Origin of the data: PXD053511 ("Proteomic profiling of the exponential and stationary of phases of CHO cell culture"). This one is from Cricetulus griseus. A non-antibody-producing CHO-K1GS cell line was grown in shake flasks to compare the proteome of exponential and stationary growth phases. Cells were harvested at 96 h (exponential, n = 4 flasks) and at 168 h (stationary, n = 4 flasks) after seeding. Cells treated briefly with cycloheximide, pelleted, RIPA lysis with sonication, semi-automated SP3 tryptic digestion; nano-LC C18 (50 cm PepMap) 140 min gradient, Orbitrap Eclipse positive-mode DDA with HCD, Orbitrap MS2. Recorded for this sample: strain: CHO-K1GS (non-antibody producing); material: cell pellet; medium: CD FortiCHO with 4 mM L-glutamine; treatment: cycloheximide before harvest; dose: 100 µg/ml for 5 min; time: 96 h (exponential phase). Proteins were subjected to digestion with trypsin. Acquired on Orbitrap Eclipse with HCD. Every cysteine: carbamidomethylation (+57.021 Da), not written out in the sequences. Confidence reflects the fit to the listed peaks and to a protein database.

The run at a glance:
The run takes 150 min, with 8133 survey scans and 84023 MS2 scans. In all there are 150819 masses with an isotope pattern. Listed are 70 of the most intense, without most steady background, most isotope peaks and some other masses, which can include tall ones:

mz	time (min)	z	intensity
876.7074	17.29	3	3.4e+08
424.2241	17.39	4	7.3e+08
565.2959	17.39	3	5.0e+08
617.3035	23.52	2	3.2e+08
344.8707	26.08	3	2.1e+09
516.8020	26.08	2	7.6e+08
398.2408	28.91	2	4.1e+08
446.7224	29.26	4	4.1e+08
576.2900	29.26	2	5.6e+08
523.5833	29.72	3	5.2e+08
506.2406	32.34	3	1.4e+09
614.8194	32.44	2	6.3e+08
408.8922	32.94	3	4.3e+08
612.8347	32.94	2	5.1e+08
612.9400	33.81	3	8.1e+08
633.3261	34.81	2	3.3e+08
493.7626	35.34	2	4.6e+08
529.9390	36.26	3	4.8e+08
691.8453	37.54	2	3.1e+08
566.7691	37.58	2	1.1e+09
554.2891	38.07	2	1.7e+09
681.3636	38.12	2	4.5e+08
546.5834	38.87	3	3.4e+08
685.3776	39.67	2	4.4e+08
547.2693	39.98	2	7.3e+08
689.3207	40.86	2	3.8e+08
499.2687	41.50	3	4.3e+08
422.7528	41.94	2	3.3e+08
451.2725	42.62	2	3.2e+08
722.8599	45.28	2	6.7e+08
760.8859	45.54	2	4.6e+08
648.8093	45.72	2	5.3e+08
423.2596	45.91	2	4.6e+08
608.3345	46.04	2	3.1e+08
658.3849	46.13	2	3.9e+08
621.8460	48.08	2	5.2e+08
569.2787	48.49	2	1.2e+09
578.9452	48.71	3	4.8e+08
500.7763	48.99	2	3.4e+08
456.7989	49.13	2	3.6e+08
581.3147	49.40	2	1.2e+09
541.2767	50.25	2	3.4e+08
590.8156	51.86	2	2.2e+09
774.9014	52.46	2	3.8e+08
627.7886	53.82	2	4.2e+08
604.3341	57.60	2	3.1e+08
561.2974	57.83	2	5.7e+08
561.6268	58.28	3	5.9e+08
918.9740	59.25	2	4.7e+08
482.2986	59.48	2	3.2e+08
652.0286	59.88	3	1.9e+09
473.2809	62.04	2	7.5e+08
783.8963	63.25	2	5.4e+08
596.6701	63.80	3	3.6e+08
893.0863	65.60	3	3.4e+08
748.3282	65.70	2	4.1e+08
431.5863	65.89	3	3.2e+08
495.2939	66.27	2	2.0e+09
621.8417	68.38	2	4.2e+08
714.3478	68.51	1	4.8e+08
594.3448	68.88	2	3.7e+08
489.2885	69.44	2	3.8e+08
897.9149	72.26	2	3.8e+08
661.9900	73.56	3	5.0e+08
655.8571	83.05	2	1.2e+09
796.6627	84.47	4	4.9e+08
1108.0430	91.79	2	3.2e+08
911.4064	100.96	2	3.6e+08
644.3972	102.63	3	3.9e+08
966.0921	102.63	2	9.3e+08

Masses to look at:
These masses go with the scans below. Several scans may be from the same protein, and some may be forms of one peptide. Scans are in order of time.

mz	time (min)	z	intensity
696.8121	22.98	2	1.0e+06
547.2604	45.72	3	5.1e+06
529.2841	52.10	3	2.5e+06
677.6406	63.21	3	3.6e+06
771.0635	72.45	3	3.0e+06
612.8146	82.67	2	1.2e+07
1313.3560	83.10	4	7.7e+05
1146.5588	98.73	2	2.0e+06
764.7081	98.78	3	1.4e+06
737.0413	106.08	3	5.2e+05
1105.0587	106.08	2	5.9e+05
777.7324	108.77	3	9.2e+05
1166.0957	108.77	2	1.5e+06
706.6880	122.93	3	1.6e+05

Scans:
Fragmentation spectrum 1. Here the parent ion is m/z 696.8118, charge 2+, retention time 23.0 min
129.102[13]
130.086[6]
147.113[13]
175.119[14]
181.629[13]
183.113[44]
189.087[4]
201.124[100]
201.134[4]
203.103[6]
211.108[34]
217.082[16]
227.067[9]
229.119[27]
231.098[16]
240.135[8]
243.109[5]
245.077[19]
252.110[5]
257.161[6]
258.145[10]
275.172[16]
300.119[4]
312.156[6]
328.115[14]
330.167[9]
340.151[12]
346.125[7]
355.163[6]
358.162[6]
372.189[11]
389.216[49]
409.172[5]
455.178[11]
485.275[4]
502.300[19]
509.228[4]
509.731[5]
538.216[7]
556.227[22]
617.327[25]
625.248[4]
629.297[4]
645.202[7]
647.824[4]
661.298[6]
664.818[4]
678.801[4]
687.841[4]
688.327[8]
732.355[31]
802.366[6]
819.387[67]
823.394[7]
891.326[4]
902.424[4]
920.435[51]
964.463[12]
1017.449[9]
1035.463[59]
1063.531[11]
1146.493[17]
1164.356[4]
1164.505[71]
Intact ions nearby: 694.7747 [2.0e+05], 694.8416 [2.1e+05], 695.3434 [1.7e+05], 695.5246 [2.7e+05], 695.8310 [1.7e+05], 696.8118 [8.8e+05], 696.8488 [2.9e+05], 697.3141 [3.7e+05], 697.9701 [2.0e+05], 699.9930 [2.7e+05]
Peptide call: EVEDTSDDINQK
How sure: 99%
From: Cyclic AMP-dependent transcription factor ATF-6 alpha isoform X2 (Atf6, A0A9J7JJE8)
Assigned peaks:
  129.102 y1-H2O
  130.086 y1-NH3
  147.113 y1
  189.087 TS internal
  201.124 a2
  211.108 b2-H2O
  217.082 DT internal
  227.067 ED-H2O internal
  229.119 b2
  243.109 NQ internal
  245.077 ED internal
  257.161 y2-H2O
  258.145 y2-NH3
  275.172 y2
  328.115 EDT-H2O internal
  330.167 a3
  340.151 b3-H2O
  346.125 EDT internal
  358.162 b3
  372.189 y3-NH3
  389.216 y3
  455.178 b4-H2O
  485.275 y4-NH3
  502.300 y4
  509.228 y9-H2O^2
  509.731 y9-H2O^2 iso1
  556.227 b5-H2O
  617.327 y5
  732.355 y6
  802.366 y7-NH3
  819.387 y7
  891.326 b8
  902.424 y8-H2O
  920.435 y8
  1017.449 y9-H2O
  1035.463 y9
  1146.493 y10-H2O
  1164.505 y10

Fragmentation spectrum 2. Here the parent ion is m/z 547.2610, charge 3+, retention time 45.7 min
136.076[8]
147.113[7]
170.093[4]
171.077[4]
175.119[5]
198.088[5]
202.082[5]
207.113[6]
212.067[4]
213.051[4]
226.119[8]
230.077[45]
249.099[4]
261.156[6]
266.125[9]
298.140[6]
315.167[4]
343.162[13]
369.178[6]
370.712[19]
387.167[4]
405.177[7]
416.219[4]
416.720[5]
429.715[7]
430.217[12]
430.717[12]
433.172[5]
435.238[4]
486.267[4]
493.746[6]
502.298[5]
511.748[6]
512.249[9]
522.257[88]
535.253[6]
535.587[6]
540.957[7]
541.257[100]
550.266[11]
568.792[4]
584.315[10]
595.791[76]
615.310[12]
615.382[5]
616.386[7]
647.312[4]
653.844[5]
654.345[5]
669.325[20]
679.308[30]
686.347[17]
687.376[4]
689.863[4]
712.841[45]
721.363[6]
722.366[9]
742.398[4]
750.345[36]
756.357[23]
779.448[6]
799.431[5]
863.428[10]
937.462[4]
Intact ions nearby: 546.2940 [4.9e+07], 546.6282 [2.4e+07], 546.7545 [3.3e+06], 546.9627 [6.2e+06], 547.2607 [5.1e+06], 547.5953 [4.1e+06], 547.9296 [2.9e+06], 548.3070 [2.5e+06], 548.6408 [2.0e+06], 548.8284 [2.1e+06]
Peptide call: QSSFFGMDRPSQPR
How sure: 99%
From: GDP-fucose protein O-fucosyltransferase 1 (POFUT1, P83337)
Assigned peaks:
  175.119 y1
  198.088 b2-H2O
  226.119 QP internal
  370.712 y6^2
  433.172 b4-NH3
  493.746 y8^2
  522.257 y9^2
  541.257 p-H2O^3
  584.315 y5
  595.791 y10^2
  669.325 y11^2
  712.841 y12^2
  756.357 y13^2
Another precursor seems to contribute: DNLAEDIM(ox)R, charge 2, m/z 546.75; its peaks: b2 230.077, b3 343.162, y3 435.238, y4 550.266, y5 679.308, y6 750.345, y7 863.428

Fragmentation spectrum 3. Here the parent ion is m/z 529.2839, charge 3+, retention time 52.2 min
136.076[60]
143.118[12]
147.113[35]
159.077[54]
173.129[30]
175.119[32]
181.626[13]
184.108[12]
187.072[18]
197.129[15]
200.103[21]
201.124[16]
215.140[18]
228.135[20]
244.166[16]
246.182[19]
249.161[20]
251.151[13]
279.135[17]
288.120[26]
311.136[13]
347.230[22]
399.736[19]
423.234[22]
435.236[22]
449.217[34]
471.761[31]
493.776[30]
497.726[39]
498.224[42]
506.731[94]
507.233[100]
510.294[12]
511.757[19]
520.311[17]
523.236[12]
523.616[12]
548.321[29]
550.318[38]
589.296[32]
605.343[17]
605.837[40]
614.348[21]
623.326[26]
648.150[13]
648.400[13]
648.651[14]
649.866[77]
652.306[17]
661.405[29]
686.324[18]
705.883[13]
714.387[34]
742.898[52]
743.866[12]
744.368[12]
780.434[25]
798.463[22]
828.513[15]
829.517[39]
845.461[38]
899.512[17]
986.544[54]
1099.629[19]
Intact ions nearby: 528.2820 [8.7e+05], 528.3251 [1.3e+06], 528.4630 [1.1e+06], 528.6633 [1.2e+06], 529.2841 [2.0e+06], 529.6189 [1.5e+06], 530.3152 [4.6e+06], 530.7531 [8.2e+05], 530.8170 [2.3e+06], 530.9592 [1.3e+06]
Peptide call: TGEAQISTHLIRPY
How sure: 99%
From: GDP-fucose protein O-fucosyltransferase 1 (POFUT1, P83337)
Assigned peaks:
  136.076 immonium Y
  159.077 b2
  173.129 IS-CO internal
  187.072 GE internal
  200.103 AQ internal
  201.124 IS internal
  251.151 HL internal
  279.135 y2
  288.120 b3
  399.736 y6^2
  435.236 y3
  493.776 y8^2
  548.321 y4
  550.318 y9^2
  605.343 y10-H2O^2
  605.837 y10-NH3^2
  614.348 y10^2
  649.866 y11^2
  661.405 y5
  714.387 y12^2
  742.898 y13^2
  798.463 y6
  899.512 y7
  986.544 y8
  1099.629 y9

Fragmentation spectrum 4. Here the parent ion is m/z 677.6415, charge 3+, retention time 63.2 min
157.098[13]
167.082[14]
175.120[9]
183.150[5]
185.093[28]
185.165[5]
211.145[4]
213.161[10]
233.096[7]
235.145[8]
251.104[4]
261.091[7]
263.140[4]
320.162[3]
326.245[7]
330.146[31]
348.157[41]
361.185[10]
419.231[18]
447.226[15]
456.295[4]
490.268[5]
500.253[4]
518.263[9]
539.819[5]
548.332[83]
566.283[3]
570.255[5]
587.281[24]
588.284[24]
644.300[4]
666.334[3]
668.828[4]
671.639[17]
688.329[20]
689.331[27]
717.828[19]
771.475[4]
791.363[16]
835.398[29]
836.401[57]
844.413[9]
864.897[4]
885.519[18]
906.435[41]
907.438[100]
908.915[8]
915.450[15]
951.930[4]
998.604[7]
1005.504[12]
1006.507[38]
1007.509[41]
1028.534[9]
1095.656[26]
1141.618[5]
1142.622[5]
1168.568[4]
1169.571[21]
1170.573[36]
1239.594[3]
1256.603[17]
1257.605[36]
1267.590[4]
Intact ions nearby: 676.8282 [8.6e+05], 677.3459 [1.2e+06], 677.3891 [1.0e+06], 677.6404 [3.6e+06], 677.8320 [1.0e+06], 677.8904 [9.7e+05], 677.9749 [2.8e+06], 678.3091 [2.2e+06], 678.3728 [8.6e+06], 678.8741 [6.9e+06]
Against scan 2, this peptide measures about 391.14 Da heavier. Moved by the same mass, divided by the ion's charge: that scan's y6^2 to 566.283 (y9^2 here), y9^2 to 717.828 (y12^2 here), y11^2 to 864.897 (y14^2 here), y13^2 to 951.930 (y16^2 here).
Peptide call: QSSFFGMDRPSQPRDEF
How sure: 90%
From: GDP-fucose protein O-fucosyltransferase 1 (POFUT1, P83337)
Assigned peaks:
  566.283 y9^2
  671.639 p-H2O^3
  717.828 y12^2
  864.897 y14^2
  951.930 y16^2
Another precursor seems to contribute: LVILANNCPALR, charge 2, m/z 677.39; its peaks: y1 175.120, b2 213.161, b3 326.245, y4 456.295, y7 844.413, y8 915.450, y9 1028.534, y10 1141.618

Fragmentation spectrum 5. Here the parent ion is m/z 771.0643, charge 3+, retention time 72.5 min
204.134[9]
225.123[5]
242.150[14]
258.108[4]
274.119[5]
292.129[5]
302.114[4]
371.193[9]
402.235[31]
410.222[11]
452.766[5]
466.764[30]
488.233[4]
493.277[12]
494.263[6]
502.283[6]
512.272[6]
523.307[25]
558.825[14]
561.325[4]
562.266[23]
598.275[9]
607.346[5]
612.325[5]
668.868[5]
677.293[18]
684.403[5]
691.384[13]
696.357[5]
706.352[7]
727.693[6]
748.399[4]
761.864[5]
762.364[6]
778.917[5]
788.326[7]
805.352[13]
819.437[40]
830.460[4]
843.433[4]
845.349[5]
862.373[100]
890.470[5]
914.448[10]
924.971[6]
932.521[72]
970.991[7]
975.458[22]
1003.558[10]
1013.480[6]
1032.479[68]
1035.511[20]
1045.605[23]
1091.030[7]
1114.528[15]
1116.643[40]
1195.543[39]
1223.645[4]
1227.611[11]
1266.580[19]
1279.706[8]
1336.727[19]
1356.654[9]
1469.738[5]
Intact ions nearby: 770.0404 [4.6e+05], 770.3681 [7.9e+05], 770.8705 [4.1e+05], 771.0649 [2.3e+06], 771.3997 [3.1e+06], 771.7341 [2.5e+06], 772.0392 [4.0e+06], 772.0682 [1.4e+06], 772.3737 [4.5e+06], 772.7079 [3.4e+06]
Peptide call: LIHEPSAALLAYGIGQDCPTGK
How sure: 99%
From: Heat shock 70 kDa protein 14 (Hspa14, A0A8C2LPY7)
Assigned peaks:
  204.134 y2
  292.129 AYG internal
  402.235 y4
  410.222 b8^2
  466.764 b9^2
  488.233 y9^2
  493.277 b4
  523.307 b10^2
  558.825 b11^2
  562.266 y5
  598.275 y11^2
  668.868 b13^2
  677.293 y6
  748.399 b7
  788.326 y7-NH3
  805.352 y7
  819.437 b8
  845.349 y8-NH3
  862.373 y8
  932.521 b9
  975.458 y9
  1032.479 y10
  1045.605 b10
  1091.030 y21-NH3^2
  1116.643 b11
  1195.543 y11
  1266.580 y12
  1279.706 b12
  1336.727 b13

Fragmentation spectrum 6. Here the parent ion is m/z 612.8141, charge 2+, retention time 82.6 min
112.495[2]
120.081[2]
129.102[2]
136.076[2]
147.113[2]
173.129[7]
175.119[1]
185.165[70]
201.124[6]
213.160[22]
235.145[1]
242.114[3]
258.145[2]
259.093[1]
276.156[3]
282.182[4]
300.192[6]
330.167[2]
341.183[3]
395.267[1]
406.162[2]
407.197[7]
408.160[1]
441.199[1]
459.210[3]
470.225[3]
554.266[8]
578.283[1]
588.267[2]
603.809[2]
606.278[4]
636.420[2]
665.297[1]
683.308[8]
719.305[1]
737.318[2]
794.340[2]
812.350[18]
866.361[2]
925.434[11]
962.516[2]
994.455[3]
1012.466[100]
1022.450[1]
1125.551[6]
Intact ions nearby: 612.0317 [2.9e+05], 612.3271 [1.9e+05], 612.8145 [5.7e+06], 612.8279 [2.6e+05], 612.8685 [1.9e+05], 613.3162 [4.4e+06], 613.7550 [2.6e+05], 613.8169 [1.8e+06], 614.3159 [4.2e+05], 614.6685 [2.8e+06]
Peptide call: VISLEEFMEK
How sure: 99%
From: GDP-fucose protein O-fucosyltransferase 1 (POFUT1, P83337)
Assigned peaks:
  120.081 immonium F
  129.102 y1-H2O
  147.113 y1
  173.129 IS-CO internal
  185.165 a2
  201.124 IS internal
  213.160 b2
  258.145 y2-H2O
  259.093 EE internal
  276.156 y2
  282.182 b3-H2O
  300.192 b3
  330.167 SLE internal
  395.267 b4-H2O
  406.162 EEF internal
  407.197 y3
  408.160 EFM internal
  459.210 SLEE internal
  554.266 y4
  603.809 p-H2O^2
  665.297 y5-H2O
  683.308 y5
  794.340 y6-H2O
  812.350 y6
  925.434 y7
  994.455 y8-H2O
  1012.466 y8
  1125.551 y9

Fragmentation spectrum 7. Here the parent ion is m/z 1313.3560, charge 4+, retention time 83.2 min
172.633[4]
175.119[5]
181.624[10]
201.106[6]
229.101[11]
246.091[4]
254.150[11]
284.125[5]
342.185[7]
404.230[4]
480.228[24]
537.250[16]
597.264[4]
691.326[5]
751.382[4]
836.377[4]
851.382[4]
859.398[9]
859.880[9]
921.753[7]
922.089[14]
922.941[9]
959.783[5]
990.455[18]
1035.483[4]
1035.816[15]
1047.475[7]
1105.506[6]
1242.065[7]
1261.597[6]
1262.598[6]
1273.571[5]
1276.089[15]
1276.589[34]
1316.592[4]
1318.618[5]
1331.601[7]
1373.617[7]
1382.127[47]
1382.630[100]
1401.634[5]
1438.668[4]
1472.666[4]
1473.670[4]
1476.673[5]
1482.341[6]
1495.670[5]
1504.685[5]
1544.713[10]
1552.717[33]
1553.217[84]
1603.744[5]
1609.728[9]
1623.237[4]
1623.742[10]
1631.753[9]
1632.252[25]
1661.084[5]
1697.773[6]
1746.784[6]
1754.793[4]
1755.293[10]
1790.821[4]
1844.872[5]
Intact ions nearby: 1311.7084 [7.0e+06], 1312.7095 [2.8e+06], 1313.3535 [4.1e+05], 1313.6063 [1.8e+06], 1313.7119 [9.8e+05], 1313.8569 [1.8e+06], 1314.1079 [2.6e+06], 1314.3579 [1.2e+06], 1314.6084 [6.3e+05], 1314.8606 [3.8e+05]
Peptide call: unidentified

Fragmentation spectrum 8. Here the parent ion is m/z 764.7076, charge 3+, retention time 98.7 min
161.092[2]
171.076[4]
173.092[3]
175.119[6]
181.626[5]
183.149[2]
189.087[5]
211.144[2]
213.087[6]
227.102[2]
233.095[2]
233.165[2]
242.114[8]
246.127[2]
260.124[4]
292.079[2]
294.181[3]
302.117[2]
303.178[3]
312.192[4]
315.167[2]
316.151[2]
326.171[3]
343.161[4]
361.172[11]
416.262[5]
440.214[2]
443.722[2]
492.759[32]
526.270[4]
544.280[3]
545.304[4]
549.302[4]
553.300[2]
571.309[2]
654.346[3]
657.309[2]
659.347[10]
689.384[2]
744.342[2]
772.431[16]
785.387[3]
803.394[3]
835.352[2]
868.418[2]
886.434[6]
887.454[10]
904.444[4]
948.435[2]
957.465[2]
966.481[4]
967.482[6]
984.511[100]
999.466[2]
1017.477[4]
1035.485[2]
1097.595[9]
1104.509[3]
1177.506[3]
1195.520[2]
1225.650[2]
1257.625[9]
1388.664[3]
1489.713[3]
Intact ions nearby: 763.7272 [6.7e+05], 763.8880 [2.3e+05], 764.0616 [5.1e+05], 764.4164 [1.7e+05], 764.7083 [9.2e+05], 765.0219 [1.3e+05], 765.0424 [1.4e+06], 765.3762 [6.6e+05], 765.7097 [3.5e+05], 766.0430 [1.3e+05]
Peptide call: STATPLTMTMCLPDLNEIQR
How sure: 99%
From: GDP-fucose protein O-fucosyltransferase 1 (POFUT1, P83337)
Assigned peaks:
  161.092 a2
  171.076 b2-H2O
  173.092 TA internal
  175.119 y1
  183.149 PL-CO internal
  189.087 b2
  211.144 PL internal
  213.087 PD internal
  233.095 TM internal
  242.114 b3-H2O
  260.124 b3
  292.079 MC internal
  294.181 TPL-H2O internal
  303.178 y2
  312.192 TPL internal
  326.171 LPD internal
  343.161 b4-H2O
  361.172 b4
  416.262 y3
  440.214 b5-H2O
  492.759 y8^2
  544.280 PLTMT internal
  545.304 y4
  549.302 y9^2
  553.300 b6-H2O
  571.309 b6
  654.346 b7-H2O
  659.347 y5
  772.431 y6
  785.387 b8-H2O
  803.394 b8
  886.434 b9-H2O
  887.454 y7
  904.444 b9
  957.465 y16-H2O^2
  966.481 y16^2
  967.482 y8-NH3
  984.511 y8
  1017.477 b10-H2O
  1035.485 b10
  1097.595 y9
  1177.506 b11-H2O
  1195.520 b11
  1257.625 y10
  1388.664 y11
  1489.713 y12

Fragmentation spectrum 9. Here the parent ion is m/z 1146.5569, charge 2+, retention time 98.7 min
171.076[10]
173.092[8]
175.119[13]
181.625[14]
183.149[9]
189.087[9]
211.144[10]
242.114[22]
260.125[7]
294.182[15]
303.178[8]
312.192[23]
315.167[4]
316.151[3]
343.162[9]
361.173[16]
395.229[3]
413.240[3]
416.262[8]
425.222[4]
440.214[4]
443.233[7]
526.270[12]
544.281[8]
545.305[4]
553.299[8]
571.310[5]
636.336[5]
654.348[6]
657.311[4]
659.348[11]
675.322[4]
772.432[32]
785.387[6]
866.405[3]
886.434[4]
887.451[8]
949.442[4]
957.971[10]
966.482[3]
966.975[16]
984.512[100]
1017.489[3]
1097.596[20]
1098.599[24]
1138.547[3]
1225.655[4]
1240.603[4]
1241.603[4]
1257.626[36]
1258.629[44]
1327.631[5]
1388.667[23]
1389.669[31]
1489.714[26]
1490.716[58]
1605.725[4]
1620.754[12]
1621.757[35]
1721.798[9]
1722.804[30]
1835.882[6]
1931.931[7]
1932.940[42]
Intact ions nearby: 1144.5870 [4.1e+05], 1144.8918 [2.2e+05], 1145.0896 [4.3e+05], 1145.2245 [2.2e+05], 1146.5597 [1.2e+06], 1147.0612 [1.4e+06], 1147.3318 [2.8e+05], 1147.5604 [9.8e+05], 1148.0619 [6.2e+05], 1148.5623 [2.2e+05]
The same neutral mass as scan 8, in a different charge state and at about the same time. Recurring here: scan 8's y6, y7, y8, y9, y10, y11, y12 and y16^2.
Peptide call: STATPLTMTMCLPDLNEIQR
How sure: 99%
From: GDP-fucose protein O-fucosyltransferase 1 (POFUT1, P83337)
Assigned peaks:
  171.076 b2-H2O
  173.092 TA internal
  175.119 y1
  183.149 PL-CO internal
  189.087 b2
  211.144 PL internal
  242.114 b3-H2O
  260.125 b3
  294.182 TPL-H2O internal
  303.178 y2
  312.192 TPL internal
  343.162 b4-H2O
  361.173 b4
  413.240 TPLT internal
  416.262 y3
  440.214 b5-H2O
  443.233 PLTM internal
  544.281 PLTMT internal
  545.305 y4
  553.299 b6-H2O
  571.310 b6
  654.348 b7-H2O
  659.348 y5
  675.322 PLTMTM internal
  772.432 y6
  785.387 b8-H2O
  886.434 b9-H2O
  887.451 y7
  966.482 y16^2
  984.512 y8
  1097.596 y9
  1098.599 y9 iso1
  1240.603 y10-NH3
  1241.603 y10-NH3 iso1
  1257.626 y10
  1258.629 y10 iso1
  1388.667 y11
  1389.669 y11 iso1
  1489.714 y12
  1620.754 y13
  1721.798 y14
  1931.931 y16

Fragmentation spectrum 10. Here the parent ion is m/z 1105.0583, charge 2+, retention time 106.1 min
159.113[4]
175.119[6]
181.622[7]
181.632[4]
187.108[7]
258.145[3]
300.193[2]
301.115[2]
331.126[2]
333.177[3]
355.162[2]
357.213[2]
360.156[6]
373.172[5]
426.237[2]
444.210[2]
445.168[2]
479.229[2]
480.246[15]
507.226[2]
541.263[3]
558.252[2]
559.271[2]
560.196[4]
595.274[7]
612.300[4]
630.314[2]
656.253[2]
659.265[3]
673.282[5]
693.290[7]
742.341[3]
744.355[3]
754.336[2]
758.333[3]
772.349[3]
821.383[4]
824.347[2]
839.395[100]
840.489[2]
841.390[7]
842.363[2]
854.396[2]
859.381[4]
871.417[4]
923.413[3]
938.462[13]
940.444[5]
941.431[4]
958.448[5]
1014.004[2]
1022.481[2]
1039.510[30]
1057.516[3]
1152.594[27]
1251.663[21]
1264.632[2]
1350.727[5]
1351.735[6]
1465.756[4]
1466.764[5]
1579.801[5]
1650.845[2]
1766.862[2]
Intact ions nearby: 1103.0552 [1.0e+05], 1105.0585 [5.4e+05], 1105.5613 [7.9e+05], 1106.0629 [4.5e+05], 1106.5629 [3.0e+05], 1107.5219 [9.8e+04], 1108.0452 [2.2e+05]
Peptide call: SVLGSDANDVVITVPFDFGEK
How sure: 99%
From: Heat shock 70 kDa protein 14 (Hspa14, A0A8C2LPY7)
Assigned peaks:
  159.113 a2
  187.108 b2
  258.145 y2-H2O
  300.193 b3
  301.115 DAN internal
  331.126 GSDA internal
  333.177 y3
  357.213 b4
  360.156 PFD internal
  373.172 LGSD internal
  426.237 b5-H2O
  480.246 y4
  507.226 PFDF internal
  541.263 b6-H2O
  559.271 b6
  595.274 y5
  612.300 b7-H2O
  630.314 b7
  693.290 PFDFGE internal
  742.341 y6
  744.355 b8
  821.383 y7-H2O
  839.395 y7
  859.381 b9
  938.462 y8
  940.444 b10-H2O
  958.448 b10
  1022.481 y9-NH3
  1039.510 y9
  1057.516 b11
  1152.594 y10
  1251.663 y11
  1350.727 y12
  1351.735 y12 iso1
  1465.756 y13
  1466.764 y13 iso1
  1579.801 y14
  1650.845 y15

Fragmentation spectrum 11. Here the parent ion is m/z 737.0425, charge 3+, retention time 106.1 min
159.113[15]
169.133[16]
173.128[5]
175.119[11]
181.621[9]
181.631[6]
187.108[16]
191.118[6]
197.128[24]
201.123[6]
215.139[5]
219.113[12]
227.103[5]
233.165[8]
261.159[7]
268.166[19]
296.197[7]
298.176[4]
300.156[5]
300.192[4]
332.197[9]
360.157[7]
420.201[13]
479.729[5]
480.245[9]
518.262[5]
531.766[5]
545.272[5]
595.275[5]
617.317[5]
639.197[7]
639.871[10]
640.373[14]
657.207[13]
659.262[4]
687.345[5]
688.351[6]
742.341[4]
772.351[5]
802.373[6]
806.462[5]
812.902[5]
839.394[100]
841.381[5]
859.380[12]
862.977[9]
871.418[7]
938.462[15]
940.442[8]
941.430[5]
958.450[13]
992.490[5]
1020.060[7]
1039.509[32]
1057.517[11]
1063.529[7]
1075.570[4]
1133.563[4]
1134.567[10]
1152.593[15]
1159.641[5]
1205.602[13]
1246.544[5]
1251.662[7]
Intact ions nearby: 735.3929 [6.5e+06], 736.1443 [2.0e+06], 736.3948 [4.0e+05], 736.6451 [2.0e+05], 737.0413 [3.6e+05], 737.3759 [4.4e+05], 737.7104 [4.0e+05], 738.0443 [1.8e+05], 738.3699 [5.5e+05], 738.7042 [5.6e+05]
Same neutral mass as scan 10, at another charge and at about the same time. Recurring here: that scan's y4, y5, y6, y7, y8, y9, y10 and y11.
Peptide call: SVLGSDANDVVITVPFDFGEK
How sure: 99%
From: Heat shock 70 kDa protein 14 (Hspa14, A0A8C2LPY7)
Assigned peaks:
  159.113 a2
  169.133 VP-CO internal
  173.128 TV-CO internal
  187.108 b2
  197.128 VP internal
  201.123 TV internal
  215.139 IT internal
  298.176 TVP internal
  300.192 b3
  360.157 PFD internal
  420.201 y7^2
  480.245 y4
  595.275 y5
  742.341 y6
  839.394 y7
  859.380 b9
  938.462 y8
  940.442 b10-H2O
  941.430 b10-NH3
  958.450 b10
  1039.509 y9
  1057.517 b11
  1152.593 y10
  1251.662 y11

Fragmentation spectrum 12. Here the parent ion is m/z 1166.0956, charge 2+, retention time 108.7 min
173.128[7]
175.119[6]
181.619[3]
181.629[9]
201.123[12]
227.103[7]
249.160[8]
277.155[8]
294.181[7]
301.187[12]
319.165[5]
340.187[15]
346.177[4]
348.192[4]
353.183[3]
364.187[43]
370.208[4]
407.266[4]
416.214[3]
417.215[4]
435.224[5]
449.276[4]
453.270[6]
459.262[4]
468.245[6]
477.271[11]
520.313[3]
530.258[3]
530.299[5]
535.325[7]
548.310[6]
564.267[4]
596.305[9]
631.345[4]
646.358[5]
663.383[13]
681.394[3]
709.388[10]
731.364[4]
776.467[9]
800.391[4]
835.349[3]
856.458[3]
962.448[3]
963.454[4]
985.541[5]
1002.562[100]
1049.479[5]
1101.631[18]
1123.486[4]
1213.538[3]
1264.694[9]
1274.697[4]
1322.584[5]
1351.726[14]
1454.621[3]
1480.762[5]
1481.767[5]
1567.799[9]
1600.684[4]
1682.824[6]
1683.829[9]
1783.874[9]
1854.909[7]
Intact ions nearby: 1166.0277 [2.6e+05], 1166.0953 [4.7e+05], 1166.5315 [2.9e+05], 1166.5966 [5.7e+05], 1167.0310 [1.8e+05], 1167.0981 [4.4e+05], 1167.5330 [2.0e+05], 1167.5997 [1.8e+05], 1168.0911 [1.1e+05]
Peptide call: SIYIATDSESYVPEIQQLFK
How sure: 99%
From: GDP-fucose protein O-fucosyltransferase 1 (POFUT1, P83337)
Assigned peaks:
  173.128 a2
  201.123 b2
  227.103 PE internal
  277.155 y2-NH3
  294.181 y2
  340.187 PEI internal
  346.177 b3-H2O
  348.192 YIA internal
  364.187 b3
  370.208 IQQ internal
  407.266 y3
  449.276 a4
  459.262 b4-H2O
  468.245 PEIQ internal
  477.271 b4
  520.313 a5
  530.299 b5-H2O
  535.325 y4
  548.310 b5
  596.305 PEIQQ internal
  631.345 b6-H2O
  646.358 y5-NH3
  663.383 y5
  709.388 PEIQQL internal
  776.467 y6
  962.448 b9-H2O
  985.541 y8-NH3
  1002.562 y8
  1049.479 b10-H2O
  1101.631 y9
  1264.694 y10
  1351.726 y11
  1480.762 y12
  1481.767 y12 iso1
  1567.799 y13
  1682.824 y14
  1683.829 y14 iso1
  1783.874 y15
  1854.909 y16
Another precursor seems to contribute: DYPLELFMAQCYGNVNDPGK, charge 2, m/z 1166.03; its peaks: y3 301.187, y4 416.214, y5 530.258, b6 731.364, y8 800.391, y9 963.454, y10 1123.486, y12 1322.584, y14 1600.684

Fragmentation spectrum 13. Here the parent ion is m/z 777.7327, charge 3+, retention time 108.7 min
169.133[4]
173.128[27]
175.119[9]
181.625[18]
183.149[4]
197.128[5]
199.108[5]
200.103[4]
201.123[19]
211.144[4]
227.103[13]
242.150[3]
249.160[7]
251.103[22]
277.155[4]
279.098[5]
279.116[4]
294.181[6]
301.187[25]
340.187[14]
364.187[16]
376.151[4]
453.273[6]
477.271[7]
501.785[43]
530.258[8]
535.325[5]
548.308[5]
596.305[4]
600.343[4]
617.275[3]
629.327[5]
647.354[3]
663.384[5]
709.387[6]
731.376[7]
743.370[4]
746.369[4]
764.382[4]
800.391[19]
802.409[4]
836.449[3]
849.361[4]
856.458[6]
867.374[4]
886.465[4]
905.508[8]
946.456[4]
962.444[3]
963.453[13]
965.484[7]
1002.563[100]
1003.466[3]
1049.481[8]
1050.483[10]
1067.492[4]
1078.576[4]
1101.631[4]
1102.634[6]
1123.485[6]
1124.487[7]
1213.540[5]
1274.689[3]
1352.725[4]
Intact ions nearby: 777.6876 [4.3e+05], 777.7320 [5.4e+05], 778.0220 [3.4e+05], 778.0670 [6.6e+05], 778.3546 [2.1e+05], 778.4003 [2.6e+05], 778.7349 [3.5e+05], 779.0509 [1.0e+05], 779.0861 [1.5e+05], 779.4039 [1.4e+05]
Same neutral mass as scan 12, in a different charge state and at about the same time. Shared peaks include that scan's b3, b4, b5, y2, y4, y5, y8 and y9.
Peptide call: SIYIATDSESYVPEIQQLFK
How sure: 99%
From: GDP-fucose protein O-fucosyltransferase 1 (POFUT1, P83337)
Assigned peaks:
  169.133 VP-CO internal
  173.128 a2
  197.128 VP internal
  199.108 PE-CO internal
  201.123 b2
  227.103 PE internal
  242.150 IQ internal
  251.103 SY internal
  277.155 y2-NH3
  294.181 y2
  340.187 PEI internal
  364.187 b3
  477.271 b4
  501.785 y8^2
  535.325 y4
  548.308 b5
  596.305 PEIQQ internal
  663.384 y5
  709.387 PEIQQL internal
  746.369 b7-H2O
  764.382 b7
  905.508 y7
  962.444 b9-H2O
  1002.563 y8
  1049.481 b10-H2O
  1050.483 b10-H2O iso1
  1067.492 b10
  1101.631 y9
  1102.634 y9 iso1
Another precursor seems to contribute: DYPLELFMAQCYGNVNDPGK, charge 3, m/z 777.69; its peaks: b2 279.098, y3 301.187, b3 376.151, y5 530.258, y6 629.327, y7 743.370, y8 800.391, y9 963.453, y10 1123.485

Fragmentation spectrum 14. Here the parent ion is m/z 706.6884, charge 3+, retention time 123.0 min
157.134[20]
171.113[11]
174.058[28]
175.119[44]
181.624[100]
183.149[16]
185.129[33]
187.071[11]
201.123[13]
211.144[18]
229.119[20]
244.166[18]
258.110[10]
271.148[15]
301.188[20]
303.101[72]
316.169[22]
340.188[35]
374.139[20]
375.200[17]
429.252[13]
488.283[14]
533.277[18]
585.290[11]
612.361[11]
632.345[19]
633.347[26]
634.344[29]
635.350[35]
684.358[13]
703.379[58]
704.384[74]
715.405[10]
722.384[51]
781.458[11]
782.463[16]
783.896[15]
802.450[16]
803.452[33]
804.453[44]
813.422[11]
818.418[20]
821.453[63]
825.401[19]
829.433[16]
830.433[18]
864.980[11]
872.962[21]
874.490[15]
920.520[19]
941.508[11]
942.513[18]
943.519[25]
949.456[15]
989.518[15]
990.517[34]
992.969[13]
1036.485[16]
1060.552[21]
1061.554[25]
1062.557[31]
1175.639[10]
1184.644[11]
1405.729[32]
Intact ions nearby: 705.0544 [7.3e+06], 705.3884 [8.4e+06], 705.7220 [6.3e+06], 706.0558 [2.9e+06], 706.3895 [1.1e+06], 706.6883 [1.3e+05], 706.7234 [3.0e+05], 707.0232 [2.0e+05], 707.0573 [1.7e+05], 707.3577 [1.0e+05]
Peptide call: (ac)-MEAPLEPSTEAVVSFLAER
How sure: 99%
From: Ankyrin repeat domain-containing protein SOWAHC isoform X2 (Sowahc, A0A9J7J4N1)
Assigned peaks:
  174.058 b1
  175.119 y1
  303.101 b2
  340.188 PLE internal
  374.139 b3
  375.200 y3
  488.283 y4
  585.290 PSTEAV internal
  635.350 y5
  722.384 y6
  821.453 y7
  872.962 y16^2
  920.520 y8
  1405.729 y13

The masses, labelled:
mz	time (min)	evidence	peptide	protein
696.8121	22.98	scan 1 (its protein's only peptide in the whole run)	EVEDTSDDINQK	Atf6 (rests on one peptide)
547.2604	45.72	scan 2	QSSFFGMDRPSQPR	POFUT1
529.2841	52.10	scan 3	TGEAQISTHLIRPY	POFUT1
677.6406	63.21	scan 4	QSSFFGMDRPSQPRDEF	POFUT1
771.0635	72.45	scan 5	LIHEPSAALLAYGIGQDCPTGK	Hspa14
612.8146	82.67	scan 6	VISLEEFMEK	POFUT1
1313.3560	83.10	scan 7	unknown	-
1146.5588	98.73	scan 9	STATPLTMTMCLPDLNEIQR	POFUT1
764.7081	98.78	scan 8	STATPLTMTMCLPDLNEIQR	POFUT1
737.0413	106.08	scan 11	SVLGSDANDVVITVPFDFGEK	Hspa14
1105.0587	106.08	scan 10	SVLGSDANDVVITVPFDFGEK	Hspa14
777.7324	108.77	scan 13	SIYIATDSESYVPEIQQLFK	POFUT1
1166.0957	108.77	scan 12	SIYIATDSESYVPEIQQLFK	POFUT1
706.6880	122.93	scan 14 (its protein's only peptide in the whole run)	(ac)-MEAPLEPSTEAVVSFLAER	Sowahc (rests on one peptide)

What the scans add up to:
- Scans 2, 3, 4, 6, 8, 9, 12 and 13: 6 peptides of GDP-fucose protein O-fucosyltransferase 1 (POFUT1, P83337). These scans cover residues 106-115, 225-238, 277-296, 309-328 and 376-392 of its 392 residues.
- Scans 5, 10 and 11: 2 peptides of Heat shock 70 kDa protein 14 (Hspa14, A0A8C2LPY7). These scans cover residues 130-150 and 169-190 of its 509 residues.